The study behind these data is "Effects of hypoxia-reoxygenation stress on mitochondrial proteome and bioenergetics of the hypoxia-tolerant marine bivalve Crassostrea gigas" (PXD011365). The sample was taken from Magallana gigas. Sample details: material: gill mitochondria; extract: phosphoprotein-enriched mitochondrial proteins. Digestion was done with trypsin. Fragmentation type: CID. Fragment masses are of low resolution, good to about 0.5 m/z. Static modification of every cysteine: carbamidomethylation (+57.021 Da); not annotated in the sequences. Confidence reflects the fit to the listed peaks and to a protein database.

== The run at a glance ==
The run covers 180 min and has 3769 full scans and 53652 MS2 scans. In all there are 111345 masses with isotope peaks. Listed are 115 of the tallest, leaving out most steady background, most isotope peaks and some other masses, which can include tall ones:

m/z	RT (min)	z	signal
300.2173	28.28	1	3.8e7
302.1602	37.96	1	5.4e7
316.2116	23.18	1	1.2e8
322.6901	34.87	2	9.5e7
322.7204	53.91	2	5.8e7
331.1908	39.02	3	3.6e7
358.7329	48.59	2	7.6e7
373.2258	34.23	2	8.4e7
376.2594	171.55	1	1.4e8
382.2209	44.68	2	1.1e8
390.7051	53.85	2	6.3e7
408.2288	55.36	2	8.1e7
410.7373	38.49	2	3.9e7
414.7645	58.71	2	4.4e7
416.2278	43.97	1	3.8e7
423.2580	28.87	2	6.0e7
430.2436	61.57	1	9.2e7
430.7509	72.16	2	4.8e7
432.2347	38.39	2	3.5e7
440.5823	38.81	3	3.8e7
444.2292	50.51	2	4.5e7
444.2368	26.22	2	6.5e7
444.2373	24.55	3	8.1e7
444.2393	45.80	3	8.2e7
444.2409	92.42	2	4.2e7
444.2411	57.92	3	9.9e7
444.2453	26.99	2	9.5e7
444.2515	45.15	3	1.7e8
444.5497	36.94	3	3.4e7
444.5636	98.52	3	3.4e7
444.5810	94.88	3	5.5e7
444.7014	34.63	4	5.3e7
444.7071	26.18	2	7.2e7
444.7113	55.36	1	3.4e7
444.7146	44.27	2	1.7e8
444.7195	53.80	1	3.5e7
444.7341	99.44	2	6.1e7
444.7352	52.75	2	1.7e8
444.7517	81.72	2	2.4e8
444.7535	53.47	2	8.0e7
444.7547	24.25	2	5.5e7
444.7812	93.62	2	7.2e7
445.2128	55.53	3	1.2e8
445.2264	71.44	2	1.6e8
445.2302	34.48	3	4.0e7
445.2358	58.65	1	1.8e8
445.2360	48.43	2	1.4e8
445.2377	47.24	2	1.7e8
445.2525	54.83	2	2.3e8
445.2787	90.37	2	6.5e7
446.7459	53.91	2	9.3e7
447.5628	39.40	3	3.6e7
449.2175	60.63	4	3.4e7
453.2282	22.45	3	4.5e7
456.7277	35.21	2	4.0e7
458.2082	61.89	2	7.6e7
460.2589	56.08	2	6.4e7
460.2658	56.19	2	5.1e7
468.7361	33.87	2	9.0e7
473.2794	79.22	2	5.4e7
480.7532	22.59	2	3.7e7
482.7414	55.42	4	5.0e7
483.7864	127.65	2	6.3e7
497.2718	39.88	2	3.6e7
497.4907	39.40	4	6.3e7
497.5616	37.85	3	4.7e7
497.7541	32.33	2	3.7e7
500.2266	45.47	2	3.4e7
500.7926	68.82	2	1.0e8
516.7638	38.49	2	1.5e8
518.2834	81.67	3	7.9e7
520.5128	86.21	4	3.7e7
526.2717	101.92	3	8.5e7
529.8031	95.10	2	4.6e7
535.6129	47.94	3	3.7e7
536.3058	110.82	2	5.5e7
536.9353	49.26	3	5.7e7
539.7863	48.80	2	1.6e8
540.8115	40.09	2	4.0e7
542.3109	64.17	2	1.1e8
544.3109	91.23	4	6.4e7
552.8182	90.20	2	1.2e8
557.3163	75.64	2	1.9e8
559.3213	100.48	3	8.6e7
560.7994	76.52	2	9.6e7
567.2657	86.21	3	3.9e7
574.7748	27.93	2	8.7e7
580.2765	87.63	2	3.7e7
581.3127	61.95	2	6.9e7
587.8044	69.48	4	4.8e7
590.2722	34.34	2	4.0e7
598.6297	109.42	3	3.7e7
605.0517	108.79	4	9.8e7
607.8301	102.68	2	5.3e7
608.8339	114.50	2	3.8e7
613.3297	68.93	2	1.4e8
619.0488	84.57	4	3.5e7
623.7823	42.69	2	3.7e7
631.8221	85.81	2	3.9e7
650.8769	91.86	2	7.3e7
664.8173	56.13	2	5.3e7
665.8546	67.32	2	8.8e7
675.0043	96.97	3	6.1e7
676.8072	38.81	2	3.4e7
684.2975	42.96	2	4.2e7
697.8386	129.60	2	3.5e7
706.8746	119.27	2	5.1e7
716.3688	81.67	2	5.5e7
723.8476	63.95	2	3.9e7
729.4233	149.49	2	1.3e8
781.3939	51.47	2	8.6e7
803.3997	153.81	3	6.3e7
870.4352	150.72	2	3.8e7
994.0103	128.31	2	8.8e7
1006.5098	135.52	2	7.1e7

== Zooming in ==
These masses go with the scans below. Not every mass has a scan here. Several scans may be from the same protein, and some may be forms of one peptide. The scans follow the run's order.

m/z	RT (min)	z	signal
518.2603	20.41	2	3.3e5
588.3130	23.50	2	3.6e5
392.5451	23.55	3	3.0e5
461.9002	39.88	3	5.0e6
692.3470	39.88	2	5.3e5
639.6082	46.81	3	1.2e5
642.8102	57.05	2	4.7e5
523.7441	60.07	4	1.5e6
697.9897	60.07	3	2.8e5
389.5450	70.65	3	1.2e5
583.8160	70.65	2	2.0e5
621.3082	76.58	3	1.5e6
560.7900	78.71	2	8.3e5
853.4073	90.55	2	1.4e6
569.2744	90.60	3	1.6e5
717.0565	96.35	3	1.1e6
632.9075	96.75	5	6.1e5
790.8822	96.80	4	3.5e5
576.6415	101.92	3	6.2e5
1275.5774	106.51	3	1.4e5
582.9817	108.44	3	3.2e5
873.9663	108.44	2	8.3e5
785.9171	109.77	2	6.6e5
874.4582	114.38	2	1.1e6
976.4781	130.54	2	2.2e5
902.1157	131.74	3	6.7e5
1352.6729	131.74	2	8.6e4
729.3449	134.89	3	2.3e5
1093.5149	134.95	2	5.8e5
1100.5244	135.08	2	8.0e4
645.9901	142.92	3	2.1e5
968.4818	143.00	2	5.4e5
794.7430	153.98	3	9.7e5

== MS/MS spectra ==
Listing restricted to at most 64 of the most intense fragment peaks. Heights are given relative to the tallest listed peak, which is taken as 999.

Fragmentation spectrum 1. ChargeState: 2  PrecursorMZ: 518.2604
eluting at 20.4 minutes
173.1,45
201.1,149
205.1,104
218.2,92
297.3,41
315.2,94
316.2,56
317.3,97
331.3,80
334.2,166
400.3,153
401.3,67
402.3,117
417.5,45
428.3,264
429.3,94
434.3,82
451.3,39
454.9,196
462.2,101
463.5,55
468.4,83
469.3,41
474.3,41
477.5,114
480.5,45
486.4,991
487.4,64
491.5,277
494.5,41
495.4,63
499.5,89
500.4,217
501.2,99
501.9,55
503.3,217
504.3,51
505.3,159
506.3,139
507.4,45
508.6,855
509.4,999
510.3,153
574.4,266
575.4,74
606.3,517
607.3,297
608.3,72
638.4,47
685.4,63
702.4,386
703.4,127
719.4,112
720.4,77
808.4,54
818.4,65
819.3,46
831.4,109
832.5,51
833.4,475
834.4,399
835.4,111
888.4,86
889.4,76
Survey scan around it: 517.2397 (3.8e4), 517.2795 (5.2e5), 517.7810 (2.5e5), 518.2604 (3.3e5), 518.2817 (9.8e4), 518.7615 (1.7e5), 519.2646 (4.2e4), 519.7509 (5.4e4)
Annotation: 218.2 = y2+; 331.3 = y3+; 402.3 = y4+; 503.3 = y5+; 574.4 = y6+; 702.4 = y7+; 831.4 = y8+; 888.4 = y9+; 205.1 = b2+; 334.2 = b3+; 462.2 = b4+; 818.4 = b8+; 201.1 = y2-NH3+; 685.4 = y7-NH3+; 434.3 = a4+; 509.4 = precursor-H2O++; 504.3 = y5+ iso1; 575.4 = y6+ iso1; 703.4 = y7+ iso1; 832.5 = y8+ iso1
Candidate sequences:
1. M(ox)GEQATALAK, very high
From: Propionyl-CoA carboxylase alpha chain, mitochondrial (A0A8W8IXM5, Magallana gigas)

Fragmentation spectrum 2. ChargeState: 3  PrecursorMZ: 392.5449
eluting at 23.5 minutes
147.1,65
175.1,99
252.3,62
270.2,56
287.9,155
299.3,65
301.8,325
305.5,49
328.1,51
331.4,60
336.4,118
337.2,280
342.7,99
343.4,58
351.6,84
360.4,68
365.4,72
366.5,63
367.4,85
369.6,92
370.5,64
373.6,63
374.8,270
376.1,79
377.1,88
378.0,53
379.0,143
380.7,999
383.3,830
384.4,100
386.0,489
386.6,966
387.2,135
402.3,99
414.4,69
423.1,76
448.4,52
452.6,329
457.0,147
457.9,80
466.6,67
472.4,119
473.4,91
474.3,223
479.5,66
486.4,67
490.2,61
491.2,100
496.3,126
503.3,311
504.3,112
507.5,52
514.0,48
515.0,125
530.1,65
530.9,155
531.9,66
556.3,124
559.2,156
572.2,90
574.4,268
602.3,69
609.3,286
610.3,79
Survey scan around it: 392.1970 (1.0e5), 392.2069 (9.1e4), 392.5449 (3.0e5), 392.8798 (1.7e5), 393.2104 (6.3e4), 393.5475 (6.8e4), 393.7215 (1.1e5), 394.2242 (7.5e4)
Relative to scan 1, the neutral mass is about 140.11 Da heavier. The peaks in common include that scan's y3+, y4+, y5+ and y6+. Moved by the same mass: scan 1's b3+ to 474.3 (b4+ here), b4+ to 602.3 (b5+ here).
Annotation: 147.1 = y1+; 331.4 = y3+; 402.3 = y4+; 503.3 = y5+; 252.3 = y5++; 574.4 = y6+; 287.9 = y6++; 351.6 = y7++; 474.3 = b4+; 602.3 = b5+; 301.8 = b5++; 337.2 = b6++; 386.6 = precursor-H2O+++; 504.3 = y5+ iso1
Candidate sequences:
1. RMGEQATALAK, very high
From: Propionyl-CoA carboxylase alpha chain, mitochondrial (A0A8W8IXM5, Magallana gigas)

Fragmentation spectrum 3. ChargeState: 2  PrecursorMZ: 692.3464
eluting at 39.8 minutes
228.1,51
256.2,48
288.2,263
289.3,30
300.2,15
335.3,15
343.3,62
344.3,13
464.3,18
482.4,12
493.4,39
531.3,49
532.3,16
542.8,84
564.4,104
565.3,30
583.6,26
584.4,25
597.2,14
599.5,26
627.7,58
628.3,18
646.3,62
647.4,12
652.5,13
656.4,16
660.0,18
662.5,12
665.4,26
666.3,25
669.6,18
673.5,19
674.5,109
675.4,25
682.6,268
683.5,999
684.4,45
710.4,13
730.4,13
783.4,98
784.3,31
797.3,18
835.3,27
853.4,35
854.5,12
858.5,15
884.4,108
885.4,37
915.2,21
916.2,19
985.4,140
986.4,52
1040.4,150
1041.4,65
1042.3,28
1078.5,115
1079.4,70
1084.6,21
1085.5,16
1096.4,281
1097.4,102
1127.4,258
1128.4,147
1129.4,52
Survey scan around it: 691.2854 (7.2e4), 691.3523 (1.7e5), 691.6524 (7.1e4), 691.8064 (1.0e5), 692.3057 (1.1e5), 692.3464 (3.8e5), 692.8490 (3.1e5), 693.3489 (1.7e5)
Annotation: 288.2 = y2+; 531.3 = y4+; 646.3 = y5+; 783.4 = y6+; 884.4 = y7+; 985.4 = y8+; 493.4 = y8++; 1084.6 = y9+; 542.8 = y9++; 599.5 = y10++; 853.4 = b8+; 1096.4 = b10+; 835.3 = b8-H2O+; 1078.5 = b10-H2O+; 683.5 = precursor-H2O++; 532.3 = y4+ iso1; 647.4 = y5+ iso1; 784.3 = y6+ iso1; 854.5 = b8+ iso1; 885.4 = y7+ iso1; 986.4 = y8+ iso1; 1085.5 = y9+ iso1; 1097.4 = b10+ iso1
Candidate sequences:
1. EGIVTTHDQDLR, very high
From: Heat shock protein 75 kDa, mitochondrial (CGI_10024309, K1QDN1, Magallana gigas)

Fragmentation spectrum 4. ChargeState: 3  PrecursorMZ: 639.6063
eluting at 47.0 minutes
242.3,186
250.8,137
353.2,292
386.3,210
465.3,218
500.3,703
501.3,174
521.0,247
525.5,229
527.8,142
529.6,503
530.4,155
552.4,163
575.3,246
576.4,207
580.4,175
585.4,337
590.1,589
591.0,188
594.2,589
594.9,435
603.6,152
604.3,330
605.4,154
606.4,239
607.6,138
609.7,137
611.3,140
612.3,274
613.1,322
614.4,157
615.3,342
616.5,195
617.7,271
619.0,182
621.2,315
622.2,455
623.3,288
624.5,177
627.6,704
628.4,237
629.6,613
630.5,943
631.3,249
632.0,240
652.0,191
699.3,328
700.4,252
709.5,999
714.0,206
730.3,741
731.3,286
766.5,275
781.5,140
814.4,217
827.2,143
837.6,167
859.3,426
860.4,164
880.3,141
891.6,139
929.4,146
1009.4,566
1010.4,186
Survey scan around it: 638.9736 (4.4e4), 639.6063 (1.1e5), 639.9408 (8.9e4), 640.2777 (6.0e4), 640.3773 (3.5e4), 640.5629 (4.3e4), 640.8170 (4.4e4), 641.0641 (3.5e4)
Annotation: 500.3 = y4+; 250.8 = y4++; 615.3 = y5+; 730.3 = y6+; 859.3 = y7+; 552.4 = y9++; 609.7 = y10++; 766.5 = y13++; 242.3 = b4++; 699.3 = b6+; 929.4 = b8+; 529.6 = b9++; 594.2 = b10++; 652.0 = b11++; 709.5 = b12++; 585.4 = b10-H2O++; 465.3 = b4-H2O+ or b8++; 814.4 = b7+ or b14++; 501.3 = y4+ iso1; 731.3 = y6+ iso1; 860.4 = y7+ iso1
Candidate sequences:
1. TRQPSEDDEEDDPLDR, very high
From: Uncharacterized protein (CGI_10013979, K1QV97, Magallana gigas)

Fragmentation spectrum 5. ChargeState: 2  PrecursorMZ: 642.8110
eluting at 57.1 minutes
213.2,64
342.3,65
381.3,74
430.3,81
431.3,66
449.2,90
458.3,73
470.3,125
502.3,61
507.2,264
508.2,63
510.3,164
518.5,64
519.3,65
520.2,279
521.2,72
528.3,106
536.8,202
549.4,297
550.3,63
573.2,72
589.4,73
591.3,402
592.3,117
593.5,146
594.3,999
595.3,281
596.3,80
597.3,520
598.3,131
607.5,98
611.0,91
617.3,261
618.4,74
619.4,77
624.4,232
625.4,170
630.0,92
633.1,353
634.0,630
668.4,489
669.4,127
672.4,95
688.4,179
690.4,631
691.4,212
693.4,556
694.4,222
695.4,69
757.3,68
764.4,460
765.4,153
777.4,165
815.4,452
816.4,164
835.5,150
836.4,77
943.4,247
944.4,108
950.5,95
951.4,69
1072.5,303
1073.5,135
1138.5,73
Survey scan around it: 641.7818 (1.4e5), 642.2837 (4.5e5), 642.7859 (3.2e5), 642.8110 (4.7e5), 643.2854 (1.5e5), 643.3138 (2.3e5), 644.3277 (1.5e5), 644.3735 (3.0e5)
Annotation: 381.3 = y3+; 510.3 = y4+; 597.3 = y5+; 668.4 = y6+; 815.4 = y7+; 943.4 = y8+; 1072.5 = y9+; 536.8 = y9++; 593.5 = y10++; 213.2 = b2+; 342.3 = b3+; 470.3 = b4+; 617.3 = b5+; 688.4 = b6+; 1138.5 = b10+; 757.3 = b7-H2O+; 589.4 = a5+; 634.0 = precursor-H2O++; 598.3 = y5+ iso1; 618.4 = b5+ iso1; 669.4 = y6+ iso1; 816.4 = y7+ iso1; 944.4 = y8+ iso1; 1073.5 = y9+ iso1
Candidate sequences:
1. VLEQFASEM(ox)SK, very high
From: Propionyl-CoA carboxylase alpha chain, mitochondrial (A0A8W8IXM5, Magallana gigas)

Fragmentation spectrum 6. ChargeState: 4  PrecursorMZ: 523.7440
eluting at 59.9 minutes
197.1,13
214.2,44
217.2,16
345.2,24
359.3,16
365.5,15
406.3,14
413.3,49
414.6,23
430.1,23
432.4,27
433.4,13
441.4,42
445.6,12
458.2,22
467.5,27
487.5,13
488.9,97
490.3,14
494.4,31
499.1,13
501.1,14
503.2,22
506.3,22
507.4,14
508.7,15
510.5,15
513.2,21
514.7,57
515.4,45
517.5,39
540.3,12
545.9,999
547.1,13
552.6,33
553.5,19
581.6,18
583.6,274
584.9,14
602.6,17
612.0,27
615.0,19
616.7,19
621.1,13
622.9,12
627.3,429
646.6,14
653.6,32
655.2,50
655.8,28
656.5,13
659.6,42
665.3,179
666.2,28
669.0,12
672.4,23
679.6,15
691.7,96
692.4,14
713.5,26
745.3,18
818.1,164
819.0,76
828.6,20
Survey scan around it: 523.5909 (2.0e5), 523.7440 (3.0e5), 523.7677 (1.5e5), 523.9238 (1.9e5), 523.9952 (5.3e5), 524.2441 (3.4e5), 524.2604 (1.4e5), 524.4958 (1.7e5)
Annotation: 672.4 = y12++; 818.1 = y15++; 545.9 = y15+++; 583.6 = y16+++; 627.3 = y17+++; 665.3 = y18+++; 214.2 = b2+; 345.2 = b3+; 458.2 = b4+
Candidate sequences:
1. VNMIPGHDGVVEDADHCVK, very high
From: Propionyl-CoA carboxylase alpha chain, mitochondrial (A0A8W8IXM5, Magallana gigas)

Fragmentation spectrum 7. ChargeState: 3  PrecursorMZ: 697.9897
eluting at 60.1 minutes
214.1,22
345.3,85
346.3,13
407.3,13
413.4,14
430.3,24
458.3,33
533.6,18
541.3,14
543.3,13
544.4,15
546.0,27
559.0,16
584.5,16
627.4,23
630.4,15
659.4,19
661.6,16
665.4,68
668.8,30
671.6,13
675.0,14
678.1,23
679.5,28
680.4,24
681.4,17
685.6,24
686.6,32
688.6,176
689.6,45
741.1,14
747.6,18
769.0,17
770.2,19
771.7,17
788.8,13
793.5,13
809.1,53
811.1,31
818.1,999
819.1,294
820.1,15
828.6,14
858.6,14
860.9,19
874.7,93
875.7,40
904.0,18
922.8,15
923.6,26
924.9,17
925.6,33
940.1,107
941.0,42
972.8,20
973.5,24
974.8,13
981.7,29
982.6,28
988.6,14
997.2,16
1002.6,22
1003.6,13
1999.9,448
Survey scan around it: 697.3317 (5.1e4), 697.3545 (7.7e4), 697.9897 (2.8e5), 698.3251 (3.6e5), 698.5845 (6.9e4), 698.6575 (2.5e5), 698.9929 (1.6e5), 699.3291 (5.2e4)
Same neutral mass as scan 6, at another charge and at about the same time. Shared peaks include scan 6's b2+, b3+, b4+, y15++ and y15+++.
Annotation: 818.1 = y15++; 546.0 = y15+++; 874.7 = y16++; 940.1 = y17++; 214.1 = b2+; 345.3 = b3+; 458.3 = b4+; 809.1 = y15-H2O++; 430.3 = a4+
Candidate sequences:
1. VNMIPGHDGVVEDADHCVK, very high
From: Propionyl-CoA carboxylase alpha chain, mitochondrial (A0A8W8IXM5, Magallana gigas)

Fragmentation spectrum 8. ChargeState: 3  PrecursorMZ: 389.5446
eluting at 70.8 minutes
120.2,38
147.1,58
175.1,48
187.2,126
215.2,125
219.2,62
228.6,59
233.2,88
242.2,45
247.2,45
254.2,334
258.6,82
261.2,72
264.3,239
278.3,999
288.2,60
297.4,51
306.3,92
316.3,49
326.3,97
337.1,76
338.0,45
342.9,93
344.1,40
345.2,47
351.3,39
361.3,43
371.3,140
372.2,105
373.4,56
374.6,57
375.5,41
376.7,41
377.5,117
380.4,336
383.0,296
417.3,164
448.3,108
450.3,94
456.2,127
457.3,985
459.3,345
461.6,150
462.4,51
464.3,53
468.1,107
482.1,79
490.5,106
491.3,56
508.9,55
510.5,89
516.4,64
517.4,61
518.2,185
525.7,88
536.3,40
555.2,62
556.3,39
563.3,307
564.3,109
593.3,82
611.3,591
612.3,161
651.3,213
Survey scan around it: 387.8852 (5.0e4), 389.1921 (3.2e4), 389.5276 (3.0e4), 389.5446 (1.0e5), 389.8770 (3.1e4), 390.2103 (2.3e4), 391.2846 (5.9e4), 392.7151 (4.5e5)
Annotation: 147.1 = y1+; 536.3 = y4+; 651.3 = y5+; 326.3 = y5++; 457.3 = y7++; 254.2 = b2+; 417.3 = b3+; 516.4 = b4+; 258.6 = b4++; 316.3 = b5++; 120.2 = immonium F
Candidate sequences:
1. RPYVDEFLK, very high
From: protein-serine/threonine phosphatase (CGI_10010518, K1Q1E7, Magallana gigas)

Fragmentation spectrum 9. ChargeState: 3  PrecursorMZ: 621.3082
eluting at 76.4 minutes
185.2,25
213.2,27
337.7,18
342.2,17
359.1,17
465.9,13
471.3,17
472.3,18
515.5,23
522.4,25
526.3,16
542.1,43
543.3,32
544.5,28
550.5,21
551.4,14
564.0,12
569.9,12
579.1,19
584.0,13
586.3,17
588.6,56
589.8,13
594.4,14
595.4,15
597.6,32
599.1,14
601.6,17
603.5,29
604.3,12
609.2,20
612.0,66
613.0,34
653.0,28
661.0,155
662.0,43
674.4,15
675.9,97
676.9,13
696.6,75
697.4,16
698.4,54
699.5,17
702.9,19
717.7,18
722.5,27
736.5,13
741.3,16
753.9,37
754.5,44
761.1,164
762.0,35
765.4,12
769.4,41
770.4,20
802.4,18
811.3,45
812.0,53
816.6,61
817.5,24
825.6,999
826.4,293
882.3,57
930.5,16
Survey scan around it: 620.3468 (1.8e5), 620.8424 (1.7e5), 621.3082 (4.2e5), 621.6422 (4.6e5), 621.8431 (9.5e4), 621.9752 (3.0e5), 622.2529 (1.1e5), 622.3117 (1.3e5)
Annotation: 661.0 = y11++; 696.6 = y12++; 761.1 = y13++; 825.6 = y14++; 882.3 = y15++; 213.2 = b2+; 542.1 = b5+; 185.2 = a2+; 698.4 = a7+
Candidate sequences:
1. VIEEAPSTFVDPDMRR, high
From: Propionyl-CoA carboxylase alpha chain, mitochondrial (A0A8W8IXM5, Magallana gigas)

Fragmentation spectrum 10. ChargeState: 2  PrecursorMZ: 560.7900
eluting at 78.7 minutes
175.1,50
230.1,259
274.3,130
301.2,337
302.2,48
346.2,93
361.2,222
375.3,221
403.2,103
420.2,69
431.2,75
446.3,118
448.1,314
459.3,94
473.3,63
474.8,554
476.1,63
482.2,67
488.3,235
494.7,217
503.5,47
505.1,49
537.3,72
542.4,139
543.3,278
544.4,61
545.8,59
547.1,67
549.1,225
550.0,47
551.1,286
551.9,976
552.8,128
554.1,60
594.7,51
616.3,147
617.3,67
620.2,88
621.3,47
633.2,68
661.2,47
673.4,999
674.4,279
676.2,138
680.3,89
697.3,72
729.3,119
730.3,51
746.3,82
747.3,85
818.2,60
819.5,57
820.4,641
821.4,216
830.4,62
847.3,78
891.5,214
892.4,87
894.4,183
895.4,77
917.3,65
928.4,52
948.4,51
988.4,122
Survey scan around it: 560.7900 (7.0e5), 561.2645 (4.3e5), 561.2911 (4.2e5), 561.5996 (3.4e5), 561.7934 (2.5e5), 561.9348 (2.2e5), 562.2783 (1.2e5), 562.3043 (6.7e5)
Annotation: 175.1 = y1+; 375.3 = y3+; 488.3 = y4+; 616.3 = y5+; 673.4 = y6+; 820.4 = y7+; 891.5 = y8+; 446.3 = y8++; 230.1 = b2+; 301.2 = b3+; 448.1 = b4+; 505.1 = b5+; 633.2 = b6+; 746.3 = b7+; 847.3 = b8+; 431.2 = b4-NH3+; 729.3 = b7-NH3+; 830.4 = b8-NH3+; 928.4 = b9-H2O+; 420.2 = a4+; 551.9 = precursor-H2O++; 617.3 = y5+ iso1; 674.4 = y6+ iso1; 730.3 = b7-NH3+ iso1; 821.4 = y7+ iso1; 892.4 = y8+ iso1
Candidate sequences:
1. DNAFGQLTVR, very high
From: Large ribosomal subunit protein mL45 (CGI_10018433, K1QK51, Magallana gigas)

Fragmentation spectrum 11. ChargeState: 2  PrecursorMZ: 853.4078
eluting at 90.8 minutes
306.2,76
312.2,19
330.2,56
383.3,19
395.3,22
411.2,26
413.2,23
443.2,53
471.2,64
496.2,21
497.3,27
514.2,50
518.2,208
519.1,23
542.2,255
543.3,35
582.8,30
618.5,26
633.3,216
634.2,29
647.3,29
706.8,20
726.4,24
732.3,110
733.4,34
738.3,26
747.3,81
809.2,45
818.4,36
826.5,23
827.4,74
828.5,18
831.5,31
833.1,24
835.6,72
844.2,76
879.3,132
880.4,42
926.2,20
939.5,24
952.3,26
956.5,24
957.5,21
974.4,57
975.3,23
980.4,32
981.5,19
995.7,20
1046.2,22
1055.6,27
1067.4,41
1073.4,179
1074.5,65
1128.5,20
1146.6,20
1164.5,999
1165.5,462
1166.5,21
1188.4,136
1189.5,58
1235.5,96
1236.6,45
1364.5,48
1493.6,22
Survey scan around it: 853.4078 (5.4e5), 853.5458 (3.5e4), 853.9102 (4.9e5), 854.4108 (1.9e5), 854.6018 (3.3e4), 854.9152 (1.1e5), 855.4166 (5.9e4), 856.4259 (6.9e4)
Against scan 9, this peptide measures about 156.10 Da lighter. Shared peaks include that scan's b5+. Moved by the same mass, divided by the ion's charge: scan 9's y11++ to 582.8 (y10++ here), y14++ to 747.3 (y13++ here).
Annotation: 306.2 = y2+; 518.2 = y4+; 633.3 = y5+; 732.3 = y6+; 879.3 = y7+; 980.4 = y8+; 1067.4 = y9+; 1164.5 = y10+; 582.8 = y10++; 1235.5 = y11+; 1364.5 = y12+; 1493.6 = y13+; 747.3 = y13++; 471.2 = b4+; 542.2 = b5+; 726.4 = b7+; 827.4 = b8+; 974.4 = b9+; 1073.4 = b10+; 1188.4 = b11+; 809.2 = b8-H2O+; 956.5 = b9-H2O+; 1055.6 = b10-H2O+; 443.2 = a4+; 514.2 = a5+; 519.1 = y4+ iso1; 543.3 = b5+ iso1; 634.2 = y5+ iso1; 733.4 = y6+ iso1; 828.5 = b8+ iso1; 880.4 = y7+ iso1; 975.3 = b9+ iso1; 981.5 = y8+ iso1; 1074.5 = b10+ iso1; 1165.5 = y10+ iso1; 1189.5 = b11+ iso1; 1236.6 = y11+ iso1
Candidate sequences:
1. VIEEAPSTFVDPDMR, very high
From: Propionyl-CoA carboxylase alpha chain, mitochondrial (A0A8W8IXM5, Magallana gigas)

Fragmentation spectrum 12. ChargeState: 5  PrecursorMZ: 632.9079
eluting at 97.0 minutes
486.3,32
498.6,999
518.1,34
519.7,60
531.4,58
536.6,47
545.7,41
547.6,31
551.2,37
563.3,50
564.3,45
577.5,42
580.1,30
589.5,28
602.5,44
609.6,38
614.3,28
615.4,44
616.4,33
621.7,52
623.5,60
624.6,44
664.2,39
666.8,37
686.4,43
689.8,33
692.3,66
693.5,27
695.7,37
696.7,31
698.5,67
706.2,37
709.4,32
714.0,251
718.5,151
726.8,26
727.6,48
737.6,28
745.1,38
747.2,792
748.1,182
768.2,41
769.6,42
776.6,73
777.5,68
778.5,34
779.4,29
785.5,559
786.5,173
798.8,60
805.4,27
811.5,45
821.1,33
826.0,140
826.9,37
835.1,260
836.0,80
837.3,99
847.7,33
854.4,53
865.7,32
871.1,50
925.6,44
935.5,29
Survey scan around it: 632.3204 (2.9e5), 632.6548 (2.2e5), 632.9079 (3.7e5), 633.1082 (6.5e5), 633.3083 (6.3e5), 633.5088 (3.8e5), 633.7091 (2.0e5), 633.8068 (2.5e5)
Annotation: 747.2 = y13++; 498.6 = y13+++; 551.2 = b4+; 785.5 = b13++; 835.1 = b14++; 826.0 = b14-H2O++; 837.3 = b7-NH3+ or y22+++
Candidate sequences:
1. YQQMTDSEIRDSDVPLEIHIGVDEDKK, high
From: Heat shock protein 75 kDa, mitochondrial (CGI_10024309, K1QDN1, Magallana gigas)

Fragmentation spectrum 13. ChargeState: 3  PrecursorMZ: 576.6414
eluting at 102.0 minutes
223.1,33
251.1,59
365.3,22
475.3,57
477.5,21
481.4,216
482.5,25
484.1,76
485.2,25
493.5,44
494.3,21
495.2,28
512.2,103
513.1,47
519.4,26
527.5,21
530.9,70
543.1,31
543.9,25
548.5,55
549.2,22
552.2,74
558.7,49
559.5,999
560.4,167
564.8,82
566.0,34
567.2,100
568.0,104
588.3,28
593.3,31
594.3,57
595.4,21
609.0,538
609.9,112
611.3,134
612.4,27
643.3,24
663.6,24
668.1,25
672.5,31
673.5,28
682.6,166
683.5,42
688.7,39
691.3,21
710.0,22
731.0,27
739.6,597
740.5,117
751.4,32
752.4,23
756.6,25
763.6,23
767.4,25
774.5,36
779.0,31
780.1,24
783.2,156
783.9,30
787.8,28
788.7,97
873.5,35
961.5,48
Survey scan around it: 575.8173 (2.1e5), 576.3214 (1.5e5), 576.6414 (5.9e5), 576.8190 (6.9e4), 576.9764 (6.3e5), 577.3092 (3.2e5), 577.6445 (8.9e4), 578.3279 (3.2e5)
Annotation: 475.3 = y4+; 588.3 = y5+; 751.4 = y6+; 961.5 = y8+; 481.4 = y8++; 530.9 = y9++; 559.5 = y10++; 609.0 = y11++; 682.6 = y12++; 739.6 = y13++; 783.2 = y14++; 251.1 = b2+; 512.2 = b4+; 611.3 = b5+; 767.4 = b7+; 495.2 = b4-NH3+; 593.3 = b5-H2O+; 594.3 = b5-NH3+; 223.1 = a2+; 513.1 = b4+ iso1; 595.4 = b5-NH3+ iso1; 612.4 = b5+ iso1
Candidate sequences:
1. YSNFVGVPIYLN(deam)GKR, high
From: Heat shock protein 75 kDa, mitochondrial (CGI_10024309, K1QDN1, Magallana gigas)

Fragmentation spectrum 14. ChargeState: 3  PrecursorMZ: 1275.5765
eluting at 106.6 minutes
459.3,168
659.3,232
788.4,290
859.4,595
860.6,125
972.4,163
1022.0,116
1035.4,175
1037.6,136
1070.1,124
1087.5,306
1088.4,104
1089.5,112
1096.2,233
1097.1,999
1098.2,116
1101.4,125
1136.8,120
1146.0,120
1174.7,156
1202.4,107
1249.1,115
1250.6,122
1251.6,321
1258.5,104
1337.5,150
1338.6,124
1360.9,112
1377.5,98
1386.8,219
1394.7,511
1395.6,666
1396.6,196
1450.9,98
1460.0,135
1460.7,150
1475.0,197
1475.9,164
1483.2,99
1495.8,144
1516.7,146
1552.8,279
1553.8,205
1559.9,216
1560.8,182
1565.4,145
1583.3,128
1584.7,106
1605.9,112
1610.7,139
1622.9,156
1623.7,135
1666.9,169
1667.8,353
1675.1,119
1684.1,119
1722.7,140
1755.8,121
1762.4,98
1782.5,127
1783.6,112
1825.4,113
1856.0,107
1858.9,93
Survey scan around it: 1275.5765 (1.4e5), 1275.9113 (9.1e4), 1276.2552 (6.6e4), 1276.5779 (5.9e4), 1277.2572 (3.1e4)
Annotation: 459.3 = y4+; 659.3 = y6+; 788.4 = y7+; 859.4 = y8+; 972.4 = y9+; 1087.5 = y10+; 1250.6 = y11+; 1394.7 = y13+; 1495.8 = y14+; 1552.8 = y15+; 1667.8 = y16+; 1101.4 = y20++; 1559.9 = y29++; 1622.9 = b15+; 1136.8 = b20++; 1483.2 = b27++; 1583.3 = b29++; 1825.4 = b34++; 1070.1 = b19-H2O++; 1035.4 = b18++ or b9+; 860.6 = y8+ iso1; 1088.4 = y10+ iso1; 1553.8 = y15+ iso1
Candidate sequences:
1. VEVYSQSNKPGSQAFCWTSDGTGSYDIAEAEGVQR with an M+1 precursor, high
From: Heat shock protein 75 kDa, mitochondrial (CGI_10024309, K1QDN1, Magallana gigas)

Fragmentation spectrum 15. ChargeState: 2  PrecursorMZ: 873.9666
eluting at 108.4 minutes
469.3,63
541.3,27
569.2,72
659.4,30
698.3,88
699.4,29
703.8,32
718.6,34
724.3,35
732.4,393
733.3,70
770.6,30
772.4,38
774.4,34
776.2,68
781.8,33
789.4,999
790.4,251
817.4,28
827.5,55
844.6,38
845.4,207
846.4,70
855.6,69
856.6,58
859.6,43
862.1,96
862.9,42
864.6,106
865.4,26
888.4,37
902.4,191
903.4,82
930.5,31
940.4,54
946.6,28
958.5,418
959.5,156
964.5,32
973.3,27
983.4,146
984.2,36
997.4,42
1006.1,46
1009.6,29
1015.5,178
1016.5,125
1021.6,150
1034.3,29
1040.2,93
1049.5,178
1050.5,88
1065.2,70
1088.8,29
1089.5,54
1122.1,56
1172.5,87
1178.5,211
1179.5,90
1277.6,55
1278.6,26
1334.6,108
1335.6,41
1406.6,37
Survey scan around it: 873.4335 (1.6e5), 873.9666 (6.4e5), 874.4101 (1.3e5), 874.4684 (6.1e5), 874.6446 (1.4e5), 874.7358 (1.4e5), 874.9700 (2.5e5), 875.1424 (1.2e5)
Annotation: 732.4 = y7+; 789.4 = y8+; 902.4 = y9+; 1049.5 = y10+; 1178.5 = y11+; 1277.6 = y12+; 1334.6 = y13+; 724.3 = y14++; 569.2 = b6+; 698.3 = b7+; 845.4 = b8+; 958.5 = b9+; 1015.5 = b10+; 772.4 = y8-NH3+; 827.5 = b8-H2O+; 940.4 = b9-H2O+; 541.3 = a6+; 699.4 = b7+ iso1; 733.3 = y7+ iso1; 790.4 = y8+ iso1; 846.4 = b8+ iso1; 903.4 = y9+ iso1; 959.5 = b9+ iso1; 1016.5 = b10+ iso1; 1050.5 = y10+ iso1; 1179.5 = y11+ iso1; 1278.6 = y12+ iso1; 1335.6 = y13+ iso1
Candidate sequences:
1. LADIGVEFIGPSSNSIK, very high
From: Propionyl-CoA carboxylase alpha chain, mitochondrial (A0A8W8IXM5, Magallana gigas)

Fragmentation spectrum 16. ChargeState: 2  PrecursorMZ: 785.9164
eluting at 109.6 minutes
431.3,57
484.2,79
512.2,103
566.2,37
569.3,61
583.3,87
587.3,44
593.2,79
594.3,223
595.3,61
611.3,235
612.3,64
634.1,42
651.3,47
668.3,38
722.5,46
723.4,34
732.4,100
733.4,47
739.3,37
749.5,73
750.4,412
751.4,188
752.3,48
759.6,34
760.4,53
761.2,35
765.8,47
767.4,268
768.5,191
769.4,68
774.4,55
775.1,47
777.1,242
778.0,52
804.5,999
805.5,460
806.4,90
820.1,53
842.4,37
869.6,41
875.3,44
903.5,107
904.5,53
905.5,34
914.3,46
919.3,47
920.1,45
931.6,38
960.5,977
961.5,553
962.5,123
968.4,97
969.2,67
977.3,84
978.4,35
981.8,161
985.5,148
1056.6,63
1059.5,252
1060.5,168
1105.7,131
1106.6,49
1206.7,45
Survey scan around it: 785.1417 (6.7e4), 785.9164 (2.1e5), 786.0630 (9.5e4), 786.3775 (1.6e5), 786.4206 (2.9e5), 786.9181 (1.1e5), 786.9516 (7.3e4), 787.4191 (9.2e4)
Against scan 13, this peptide measures about 157.08 Da lighter. Recurring here: that scan's b4+, b5+ and b7+. Moved by the same mass: that scan's y5+ to 431.3 (y4+ here), y6+ to 594.3 (y5+ here), y8+ to 804.5 (y7+ here).
Annotation: 431.3 = y4+; 594.3 = y5+; 804.5 = y7+; 903.5 = y8+; 960.5 = y9+; 1059.5 = y10+; 1206.7 = y11+; 512.2 = b4+; 611.3 = b5+; 668.3 = b6+; 767.4 = b7+; 977.3 = b9+; 593.2 = b5-H2O+; 651.3 = b6-NH3+; 750.4 = b7-NH3+; 484.2 = a4+; 583.3 = a5+; 777.1 = precursor-H2O++; 595.3 = y5+ iso1; 612.3 = b5+ iso1; 751.4 = b7-NH3+ iso1; 805.5 = y7+ iso1; 904.5 = y8+ iso1; 961.5 = y9+ iso1; 978.4 = b9+ iso1; 1060.5 = y10+ iso1
Candidate sequences:
1. YSNFVGVPIYLNGK, very high
From: Heat shock protein 75 kDa, mitochondrial (CGI_10024309, K1QDN1, Magallana gigas)

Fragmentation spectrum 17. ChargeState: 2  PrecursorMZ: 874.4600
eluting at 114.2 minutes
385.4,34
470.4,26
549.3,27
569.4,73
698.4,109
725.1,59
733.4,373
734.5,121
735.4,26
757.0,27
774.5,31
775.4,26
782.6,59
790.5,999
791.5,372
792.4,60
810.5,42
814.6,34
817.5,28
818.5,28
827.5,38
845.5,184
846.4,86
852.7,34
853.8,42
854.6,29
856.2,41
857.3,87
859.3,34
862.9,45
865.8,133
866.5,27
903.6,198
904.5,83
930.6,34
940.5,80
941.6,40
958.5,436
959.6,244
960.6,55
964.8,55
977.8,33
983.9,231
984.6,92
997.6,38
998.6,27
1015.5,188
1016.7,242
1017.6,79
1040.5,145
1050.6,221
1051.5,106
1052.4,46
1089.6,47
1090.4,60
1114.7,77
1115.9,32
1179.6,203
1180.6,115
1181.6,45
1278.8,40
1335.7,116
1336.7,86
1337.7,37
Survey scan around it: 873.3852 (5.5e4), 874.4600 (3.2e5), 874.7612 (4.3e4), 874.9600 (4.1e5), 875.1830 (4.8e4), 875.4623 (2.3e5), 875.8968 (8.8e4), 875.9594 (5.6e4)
Against scan 15, the neutral mass is about 0.99 Da heavier. Recurring here: that scan's b6+, b7+, b8+, b9+ and b10+.
Annotation: 549.3 = y5+; 733.4 = y7+; 790.5 = y8+; 903.6 = y9+; 1050.6 = y10+; 1179.6 = y11+; 1278.8 = y12+; 1335.7 = y13+; 725.1 = y14++; 782.6 = y15++; 470.4 = b5+; 569.4 = b6+; 698.4 = b7+; 845.5 = b8+; 958.5 = b9+; 1015.5 = b10+; 827.5 = b8-H2O+; 940.5 = b9-H2O+; 997.6 = b10-H2O+; 385.4 = a4+; 817.5 = a8+; 930.6 = a9+; 865.8 = precursor-H2O++; 734.5 = y7+ iso1; 791.5 = y8+ iso1; 846.4 = b8+ iso1; 904.5 = y9+ iso1; 941.6 = b9-H2O+ iso1; 959.6 = b9+ iso1; 998.6 = b10-H2O+ iso1; 1051.5 = y10+ iso1; 1180.6 = y11+ iso1; 1336.7 = y13+ iso1
Candidate sequences:
1. LADIGVEFIGPSSN(deam)SIK, high
From: Propionyl-CoA carboxylase alpha chain, mitochondrial (A0A8W8IXM5, Magallana gigas)

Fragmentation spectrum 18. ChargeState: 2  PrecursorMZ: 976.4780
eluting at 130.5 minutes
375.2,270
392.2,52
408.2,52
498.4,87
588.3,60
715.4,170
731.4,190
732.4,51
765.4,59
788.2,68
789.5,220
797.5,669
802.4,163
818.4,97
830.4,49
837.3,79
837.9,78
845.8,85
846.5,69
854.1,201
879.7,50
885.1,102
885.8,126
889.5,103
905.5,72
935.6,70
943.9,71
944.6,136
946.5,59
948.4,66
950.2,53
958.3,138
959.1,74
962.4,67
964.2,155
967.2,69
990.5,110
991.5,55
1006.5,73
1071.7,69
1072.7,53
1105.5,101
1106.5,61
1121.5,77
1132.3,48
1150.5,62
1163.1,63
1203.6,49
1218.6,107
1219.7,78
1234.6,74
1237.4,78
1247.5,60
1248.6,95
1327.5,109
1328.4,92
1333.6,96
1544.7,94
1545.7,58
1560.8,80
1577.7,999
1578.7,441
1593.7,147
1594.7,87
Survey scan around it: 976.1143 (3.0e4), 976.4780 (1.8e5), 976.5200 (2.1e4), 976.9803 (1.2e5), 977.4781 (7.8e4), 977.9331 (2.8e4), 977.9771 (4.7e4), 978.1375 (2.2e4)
Annotation: 392.2 = y3+; 715.4 = y6+; 802.4 = y7+; 889.5 = y8+; 990.5 = y9+; 1105.5 = y10+; 1218.6 = y11+; 1333.6 = y12+; 1577.7 = y14+; 789.5 = y14++; 845.8 = y15++; 375.2 = b3+; 962.4 = b8+; 1150.5 = b10+; 1237.4 = b11+; 830.4 = b7-NH3+; 991.5 = y9+ iso1; 1106.5 = y10+ iso1; 1219.7 = y11+ iso1; 1578.7 = y14+ iso1
Candidate sequences:
1. M(ox)NIPFDLDTSSPLINMK, very high
From: Propionyl-CoA carboxylase alpha chain, mitochondrial (A0A8W8IXM5, Magallana gigas)

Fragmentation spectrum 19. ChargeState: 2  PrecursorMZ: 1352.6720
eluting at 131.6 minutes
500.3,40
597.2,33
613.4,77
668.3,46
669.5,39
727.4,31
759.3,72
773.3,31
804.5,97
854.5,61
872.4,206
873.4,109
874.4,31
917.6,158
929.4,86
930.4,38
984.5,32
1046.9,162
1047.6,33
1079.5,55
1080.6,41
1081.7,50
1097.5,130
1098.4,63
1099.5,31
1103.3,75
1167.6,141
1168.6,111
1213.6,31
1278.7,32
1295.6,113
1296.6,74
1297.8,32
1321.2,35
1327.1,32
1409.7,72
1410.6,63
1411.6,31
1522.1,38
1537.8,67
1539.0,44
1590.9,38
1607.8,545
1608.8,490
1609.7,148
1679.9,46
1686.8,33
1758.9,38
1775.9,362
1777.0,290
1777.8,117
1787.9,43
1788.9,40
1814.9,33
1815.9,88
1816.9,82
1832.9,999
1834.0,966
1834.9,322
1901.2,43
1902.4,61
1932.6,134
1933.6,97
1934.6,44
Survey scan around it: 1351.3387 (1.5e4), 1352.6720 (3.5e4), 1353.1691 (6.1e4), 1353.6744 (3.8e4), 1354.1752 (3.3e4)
Annotation: 804.5 = y7+; 917.6 = y8+; 1080.6 = y9+; 1167.6 = y10+; 1607.8 = y14+; 1775.9 = y16+; 1832.9 = y17+; 1046.9 = y19++; 500.3 = b5+; 613.4 = b6+; 773.3 = b7+; 872.4 = b8+; 929.4 = b9+; 1097.5 = b11+; 1537.8 = b15+; 1787.9 = b17+; 1758.9 = y16-NH3+; 1814.9 = y17-H2O+; 1815.9 = y17-NH3+; 854.5 = b8-H2O+; 1079.5 = b11-H2O+; 1295.6 = y11+ or b13+; 873.4 = b8+ iso1; 930.4 = b9+ iso1; 1098.4 = b11+ iso1; 1168.6 = y10+ iso1; 1608.8 = y14+ iso1; 1777.0 = y16+ iso1; 1788.9 = b17+ iso1; 1816.9 = y17-NH3+ iso1; 1834.0 = y17+ iso1
Candidate sequences:
1. LADEAICVGPAPTNQSYLNMDAILK, very high
From: Propionyl-CoA carboxylase alpha chain, mitochondrial (A0A8W8IXM5, Magallana gigas)

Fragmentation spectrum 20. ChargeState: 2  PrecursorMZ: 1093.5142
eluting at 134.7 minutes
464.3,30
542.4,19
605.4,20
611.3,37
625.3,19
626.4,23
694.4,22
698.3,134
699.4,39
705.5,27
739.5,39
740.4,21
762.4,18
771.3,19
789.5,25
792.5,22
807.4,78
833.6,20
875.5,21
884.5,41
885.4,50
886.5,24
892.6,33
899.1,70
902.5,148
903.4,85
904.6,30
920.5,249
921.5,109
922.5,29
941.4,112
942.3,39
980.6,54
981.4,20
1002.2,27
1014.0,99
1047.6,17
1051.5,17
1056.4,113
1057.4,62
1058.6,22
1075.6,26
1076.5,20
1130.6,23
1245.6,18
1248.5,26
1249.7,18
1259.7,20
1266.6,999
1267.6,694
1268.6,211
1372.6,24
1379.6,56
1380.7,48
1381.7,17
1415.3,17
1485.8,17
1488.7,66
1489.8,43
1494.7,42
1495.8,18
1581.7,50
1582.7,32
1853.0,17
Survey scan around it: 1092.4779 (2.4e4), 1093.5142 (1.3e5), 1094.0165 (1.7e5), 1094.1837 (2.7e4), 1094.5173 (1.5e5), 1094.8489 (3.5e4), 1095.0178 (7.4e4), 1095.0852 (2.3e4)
Annotation: 464.3 = y3+; 611.3 = y4+; 698.3 = y5+; 884.5 = y6+; 941.4 = y7+; 1056.4 = y8+; 1266.6 = y10+; 1379.6 = y11+; 1494.7 = y12+; 1581.7 = y13+; 899.1 = y15++; 980.6 = y16++; 605.4 = b5+; 807.4 = b7+; 920.5 = b8+; 1130.6 = b10+; 1245.6 = b11+; 1488.7 = b13+; 1248.5 = y10-H2O+; 789.5 = b7-H2O+; 902.5 = b8-H2O+; 892.6 = a8+; 699.4 = y5+ iso1; 921.5 = b8+ iso1; 942.3 = y7+ iso1; 1057.4 = y8+ iso1; 1249.7 = y10-H2O+ iso1; 1267.6 = y10+ iso1; 1380.7 = y11+ iso1; 1489.8 = b13+ iso1; 1495.8 = y12+ iso1; 1582.7 = y13+ iso1
Candidate sequences:
1. LLYSQSDIPIDGWSFECR, very high
From: Propionyl-CoA carboxylase alpha chain, mitochondrial (A0A8W8IXM5, Magallana gigas)

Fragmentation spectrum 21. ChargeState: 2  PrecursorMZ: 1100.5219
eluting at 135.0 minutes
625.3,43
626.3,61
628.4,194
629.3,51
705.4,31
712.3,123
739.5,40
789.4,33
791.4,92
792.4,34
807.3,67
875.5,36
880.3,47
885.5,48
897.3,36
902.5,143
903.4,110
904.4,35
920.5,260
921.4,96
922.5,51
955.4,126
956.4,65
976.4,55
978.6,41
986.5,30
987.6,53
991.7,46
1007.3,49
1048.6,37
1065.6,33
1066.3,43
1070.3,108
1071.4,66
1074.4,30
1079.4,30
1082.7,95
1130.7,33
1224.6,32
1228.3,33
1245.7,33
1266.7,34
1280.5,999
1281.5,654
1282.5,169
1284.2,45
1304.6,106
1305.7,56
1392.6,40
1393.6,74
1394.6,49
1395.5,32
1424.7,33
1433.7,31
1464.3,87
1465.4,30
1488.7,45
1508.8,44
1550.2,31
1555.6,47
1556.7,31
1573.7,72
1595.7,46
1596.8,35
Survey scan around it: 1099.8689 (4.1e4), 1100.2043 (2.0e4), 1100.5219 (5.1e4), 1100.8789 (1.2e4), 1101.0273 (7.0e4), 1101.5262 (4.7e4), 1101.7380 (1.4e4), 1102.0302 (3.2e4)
Relative to scan 20, this peptide measures about 14.02 Da heavier. Shared peaks include scan 20's b7+, b8+, b10+, b11+ and b13+. Moved by the same mass: that scan's y4+ to 625.3, y5+ to 712.3, y7+ to 955.4, y8+ to 1070.3, y10+ to 1280.5.
Annotation: 625.3 = y4+; 712.3 = y5+; 955.4 = y7+; 1070.3 = y8+; 1280.5 = y10+; 1393.6 = y11+; 1595.7 = y13+; 807.3 = b7+; 920.5 = b8+; 1130.7 = b10+; 1245.7 = b11+; 1488.7 = b13+; 880.3 = y6-H2O+; 902.5 = b8-H2O+; 921.4 = b8+ iso1; 956.4 = y7+ iso1; 1071.4 = y8+ iso1; 1281.5 = y10+ iso1; 1394.6 = y11+ iso1; 1596.8 = y13+ iso1
Candidate sequences:
1. LLYSQSDIPIDGWSFE(me)CR, moderate
2. LLYSQSDIPIDGWSFECR(me), very low
From: Propionyl-CoA carboxylase alpha chain, mitochondrial (A0A8W8IXM5, Magallana gigas)

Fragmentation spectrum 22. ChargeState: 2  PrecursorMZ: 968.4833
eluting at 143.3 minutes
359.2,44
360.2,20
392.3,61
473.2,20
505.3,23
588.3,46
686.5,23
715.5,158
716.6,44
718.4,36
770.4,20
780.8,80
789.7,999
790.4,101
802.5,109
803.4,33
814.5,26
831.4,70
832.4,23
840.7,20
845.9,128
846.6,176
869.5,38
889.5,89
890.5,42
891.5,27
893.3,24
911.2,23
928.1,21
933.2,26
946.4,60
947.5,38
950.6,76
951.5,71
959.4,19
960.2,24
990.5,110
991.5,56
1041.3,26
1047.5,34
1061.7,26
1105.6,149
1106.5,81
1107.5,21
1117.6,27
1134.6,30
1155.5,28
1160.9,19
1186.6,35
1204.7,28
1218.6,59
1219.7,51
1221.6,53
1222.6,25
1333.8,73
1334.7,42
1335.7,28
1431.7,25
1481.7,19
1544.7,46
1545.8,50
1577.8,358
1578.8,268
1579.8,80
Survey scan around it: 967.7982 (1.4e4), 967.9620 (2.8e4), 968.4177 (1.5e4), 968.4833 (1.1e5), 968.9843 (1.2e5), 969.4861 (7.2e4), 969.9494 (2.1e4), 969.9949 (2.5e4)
Against scan 18, this peptide measures about 15.99 Da lighter. Recurring here: that scan's y8+, y9+, y10+, y11+, y12+, y14+, y14++ and y15++. Shifted by that mass: scan 18's b3+ to 359.2, b8+ to 946.4, b10+ to 1134.6, b11+ to 1221.6.
Annotation: 392.3 = y3+; 505.3 = y4+; 715.5 = y6+; 802.5 = y7+; 889.5 = y8+; 990.5 = y9+; 1105.6 = y10+; 1218.6 = y11+; 1333.8 = y12+; 1577.8 = y14+; 789.7 = y14++; 845.9 = y15++; 359.2 = b3+; 718.4 = b6+; 831.4 = b7+; 946.4 = b8+; 1047.5 = b9+; 1134.6 = b10+; 1221.6 = b11+; 1431.7 = b13+; 1544.7 = b14+; 814.5 = b7-NH3+; 1117.6 = b10-NH3+; 1204.7 = b11-NH3+; 716.6 = y6+ iso1; 832.4 = b7+ iso1; 890.5 = y8+ iso1; 947.5 = b8+ iso1; 991.5 = y9+ iso1; 1106.5 = y10+ iso1; 1219.7 = y11+ iso1; 1222.6 = b11+ iso1; 1334.7 = y12+ iso1; 1545.8 = b14+ iso1; 1578.8 = y14+ iso1
Candidate sequences:
1. MNIPFDLDTSSPLINMK, very high
From: Propionyl-CoA carboxylase alpha chain, mitochondrial (A0A8W8IXM5, Magallana gigas)

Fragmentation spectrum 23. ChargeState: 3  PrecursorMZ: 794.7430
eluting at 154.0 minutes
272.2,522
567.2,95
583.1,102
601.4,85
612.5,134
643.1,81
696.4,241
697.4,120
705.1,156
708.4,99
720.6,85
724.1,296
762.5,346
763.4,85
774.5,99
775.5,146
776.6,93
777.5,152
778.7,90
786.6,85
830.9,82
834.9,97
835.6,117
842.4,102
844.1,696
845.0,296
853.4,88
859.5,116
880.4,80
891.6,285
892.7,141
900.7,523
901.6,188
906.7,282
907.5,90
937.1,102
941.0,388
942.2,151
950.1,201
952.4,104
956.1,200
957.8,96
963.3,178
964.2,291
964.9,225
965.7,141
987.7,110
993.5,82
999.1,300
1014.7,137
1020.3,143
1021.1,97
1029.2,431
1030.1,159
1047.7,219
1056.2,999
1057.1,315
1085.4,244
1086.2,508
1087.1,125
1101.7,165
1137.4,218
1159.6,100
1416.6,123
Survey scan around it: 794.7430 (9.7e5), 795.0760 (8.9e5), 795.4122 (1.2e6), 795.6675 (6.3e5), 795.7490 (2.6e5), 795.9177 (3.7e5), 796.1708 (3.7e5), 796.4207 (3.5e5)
Annotation: 272.2 = y2+; 601.4 = y5+; 842.4 = y8+; 612.5 = y11++; 705.1 = y13++; 762.5 = y14++; 844.1 = y15++; 900.7 = y16++; 1029.2 = y18++; 724.1 = y19+++; 859.5 = b7+; 1159.6 = b10+; 941.0 = b17++; 1056.2 = b19++; 834.9 = b15++ or y15-H2O++; 891.6 = b16++ or y16-H2O++
Candidate sequences:
1. LVLEQLYDNAMIHAGLVDDPR, very high
From: Heat shock protein 75 kDa, mitochondrial (CGI_10024309, K1QDN1, Magallana gigas)

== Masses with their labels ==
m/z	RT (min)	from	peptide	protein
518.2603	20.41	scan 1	M(ox)GEQATALAK	Propionyl-CoA carboxylase alpha chain, mitochondrial (A0A8W8IXM5)
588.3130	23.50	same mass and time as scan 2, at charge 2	RMGEQATALAK	Propionyl-CoA carboxylase alpha chain, mitochondrial (A0A8W8IXM5)
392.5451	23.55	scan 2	RMGEQATALAK	Propionyl-CoA carboxylase alpha chain, mitochondrial (A0A8W8IXM5)
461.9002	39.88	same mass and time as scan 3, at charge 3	EGIVTTHDQDLR	Heat shock protein 75 kDa, mitochondrial (K1QDN1)
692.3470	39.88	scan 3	EGIVTTHDQDLR	Heat shock protein 75 kDa, mitochondrial (K1QDN1)
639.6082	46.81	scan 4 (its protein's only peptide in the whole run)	TRQPSEDDEEDDPLDR	Uncharacterized protein (K1QV97) (rests on one peptide)
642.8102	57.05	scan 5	VLEQFASEM(ox)SK	Propionyl-CoA carboxylase alpha chain, mitochondrial (A0A8W8IXM5)
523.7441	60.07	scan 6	VNMIPGHDGVVEDADHCVK	Propionyl-CoA carboxylase alpha chain, mitochondrial (A0A8W8IXM5)
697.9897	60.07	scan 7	VNMIPGHDGVVEDADHCVK	Propionyl-CoA carboxylase alpha chain, mitochondrial (A0A8W8IXM5)
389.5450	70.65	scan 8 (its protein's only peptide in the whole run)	RPYVDEFLK	protein-serine/threonine phosphatase (K1Q1E7) (rests on one peptide)
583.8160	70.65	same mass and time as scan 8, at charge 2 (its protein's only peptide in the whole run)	RPYVDEFLK	protein-serine/threonine phosphatase (K1Q1E7) (rests on one peptide)
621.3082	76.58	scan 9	VIEEAPSTFVDPDMRR	Propionyl-CoA carboxylase alpha chain, mitochondrial (A0A8W8IXM5)
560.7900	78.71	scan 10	DNAFGQLTVR	Large ribosomal subunit protein mL45 (K1QK51)
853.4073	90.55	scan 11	VIEEAPSTFVDPDMR	Propionyl-CoA carboxylase alpha chain, mitochondrial (A0A8W8IXM5)
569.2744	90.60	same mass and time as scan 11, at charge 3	VIEEAPSTFVDPDMR	Propionyl-CoA carboxylase alpha chain, mitochondrial (A0A8W8IXM5)
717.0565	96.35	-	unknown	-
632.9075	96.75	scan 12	YQQMTDSEIRDSDVPLEIHIGVDEDKK	Heat shock protein 75 kDa, mitochondrial (K1QDN1)
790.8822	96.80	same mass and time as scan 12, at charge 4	YQQMTDSEIRDSDVPLEIHIGVDEDKK	Heat shock protein 75 kDa, mitochondrial (K1QDN1)
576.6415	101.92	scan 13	YSNFVGVPIYLN(deam)GKR	Heat shock protein 75 kDa, mitochondrial (K1QDN1)
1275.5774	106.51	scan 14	VEVYSQSNKPGSQAFCWTSDGTGSYDIAEAEGVQR with an M+1 precursor	Heat shock protein 75 kDa, mitochondrial (K1QDN1)
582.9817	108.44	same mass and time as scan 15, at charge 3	LADIGVEFIGPSSNSIK	Propionyl-CoA carboxylase alpha chain, mitochondrial (A0A8W8IXM5)
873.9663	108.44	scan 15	LADIGVEFIGPSSNSIK	Propionyl-CoA carboxylase alpha chain, mitochondrial (A0A8W8IXM5)
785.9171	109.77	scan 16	YSNFVGVPIYLNGK	Heat shock protein 75 kDa, mitochondrial (K1QDN1)
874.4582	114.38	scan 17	LADIGVEFIGPSSN(deam)SIK	Propionyl-CoA carboxylase alpha chain, mitochondrial (A0A8W8IXM5)
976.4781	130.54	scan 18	M(ox)NIPFDLDTSSPLINMK	Propionyl-CoA carboxylase alpha chain, mitochondrial (A0A8W8IXM5)
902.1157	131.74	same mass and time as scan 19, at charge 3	LADEAICVGPAPTNQSYLNMDAILK	Propionyl-CoA carboxylase alpha chain, mitochondrial (A0A8W8IXM5)
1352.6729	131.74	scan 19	LADEAICVGPAPTNQSYLNMDAILK	Propionyl-CoA carboxylase alpha chain, mitochondrial (A0A8W8IXM5)
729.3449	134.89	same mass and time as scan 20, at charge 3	LLYSQSDIPIDGWSFECR	Propionyl-CoA carboxylase alpha chain, mitochondrial (A0A8W8IXM5)
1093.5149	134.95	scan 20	LLYSQSDIPIDGWSFECR	Propionyl-CoA carboxylase alpha chain, mitochondrial (A0A8W8IXM5)
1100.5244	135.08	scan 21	LLYSQSDIPIDGWSFE(me)CR (site uncertain)	Propionyl-CoA carboxylase alpha chain, mitochondrial (A0A8W8IXM5)
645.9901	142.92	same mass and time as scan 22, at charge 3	MNIPFDLDTSSPLINMK	Propionyl-CoA carboxylase alpha chain, mitochondrial (A0A8W8IXM5)
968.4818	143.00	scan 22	MNIPFDLDTSSPLINMK	Propionyl-CoA carboxylase alpha chain, mitochondrial (A0A8W8IXM5)
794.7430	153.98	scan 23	LVLEQLYDNAMIHAGLVDDPR	Heat shock protein 75 kDa, mitochondrial (K1QDN1)

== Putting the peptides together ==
- Scans 1, 2, 5, 6, 7, 9, 11, 15, 17, 18, 19, 20, 21 and 22: 10 peptides of Propionyl-CoA carboxylase alpha chain, mitochondrial (A0A8W8IXM5, Magallana gigas). These scans cover residues 98-122, 149-165, 182-200, 292-318, 375-392, 583-599 and 631-641 of its 721 residues.
- Scans 3, 12, 13, 14, 16 and 23: 6 peptides of Heat shock protein 75 kDa, mitochondrial (CGI_10024309, K1QDN1, Magallana gigas). These scans cover residues 62-88, 152-186, 214-228, 387-398 and 601-621 of its 638 residues.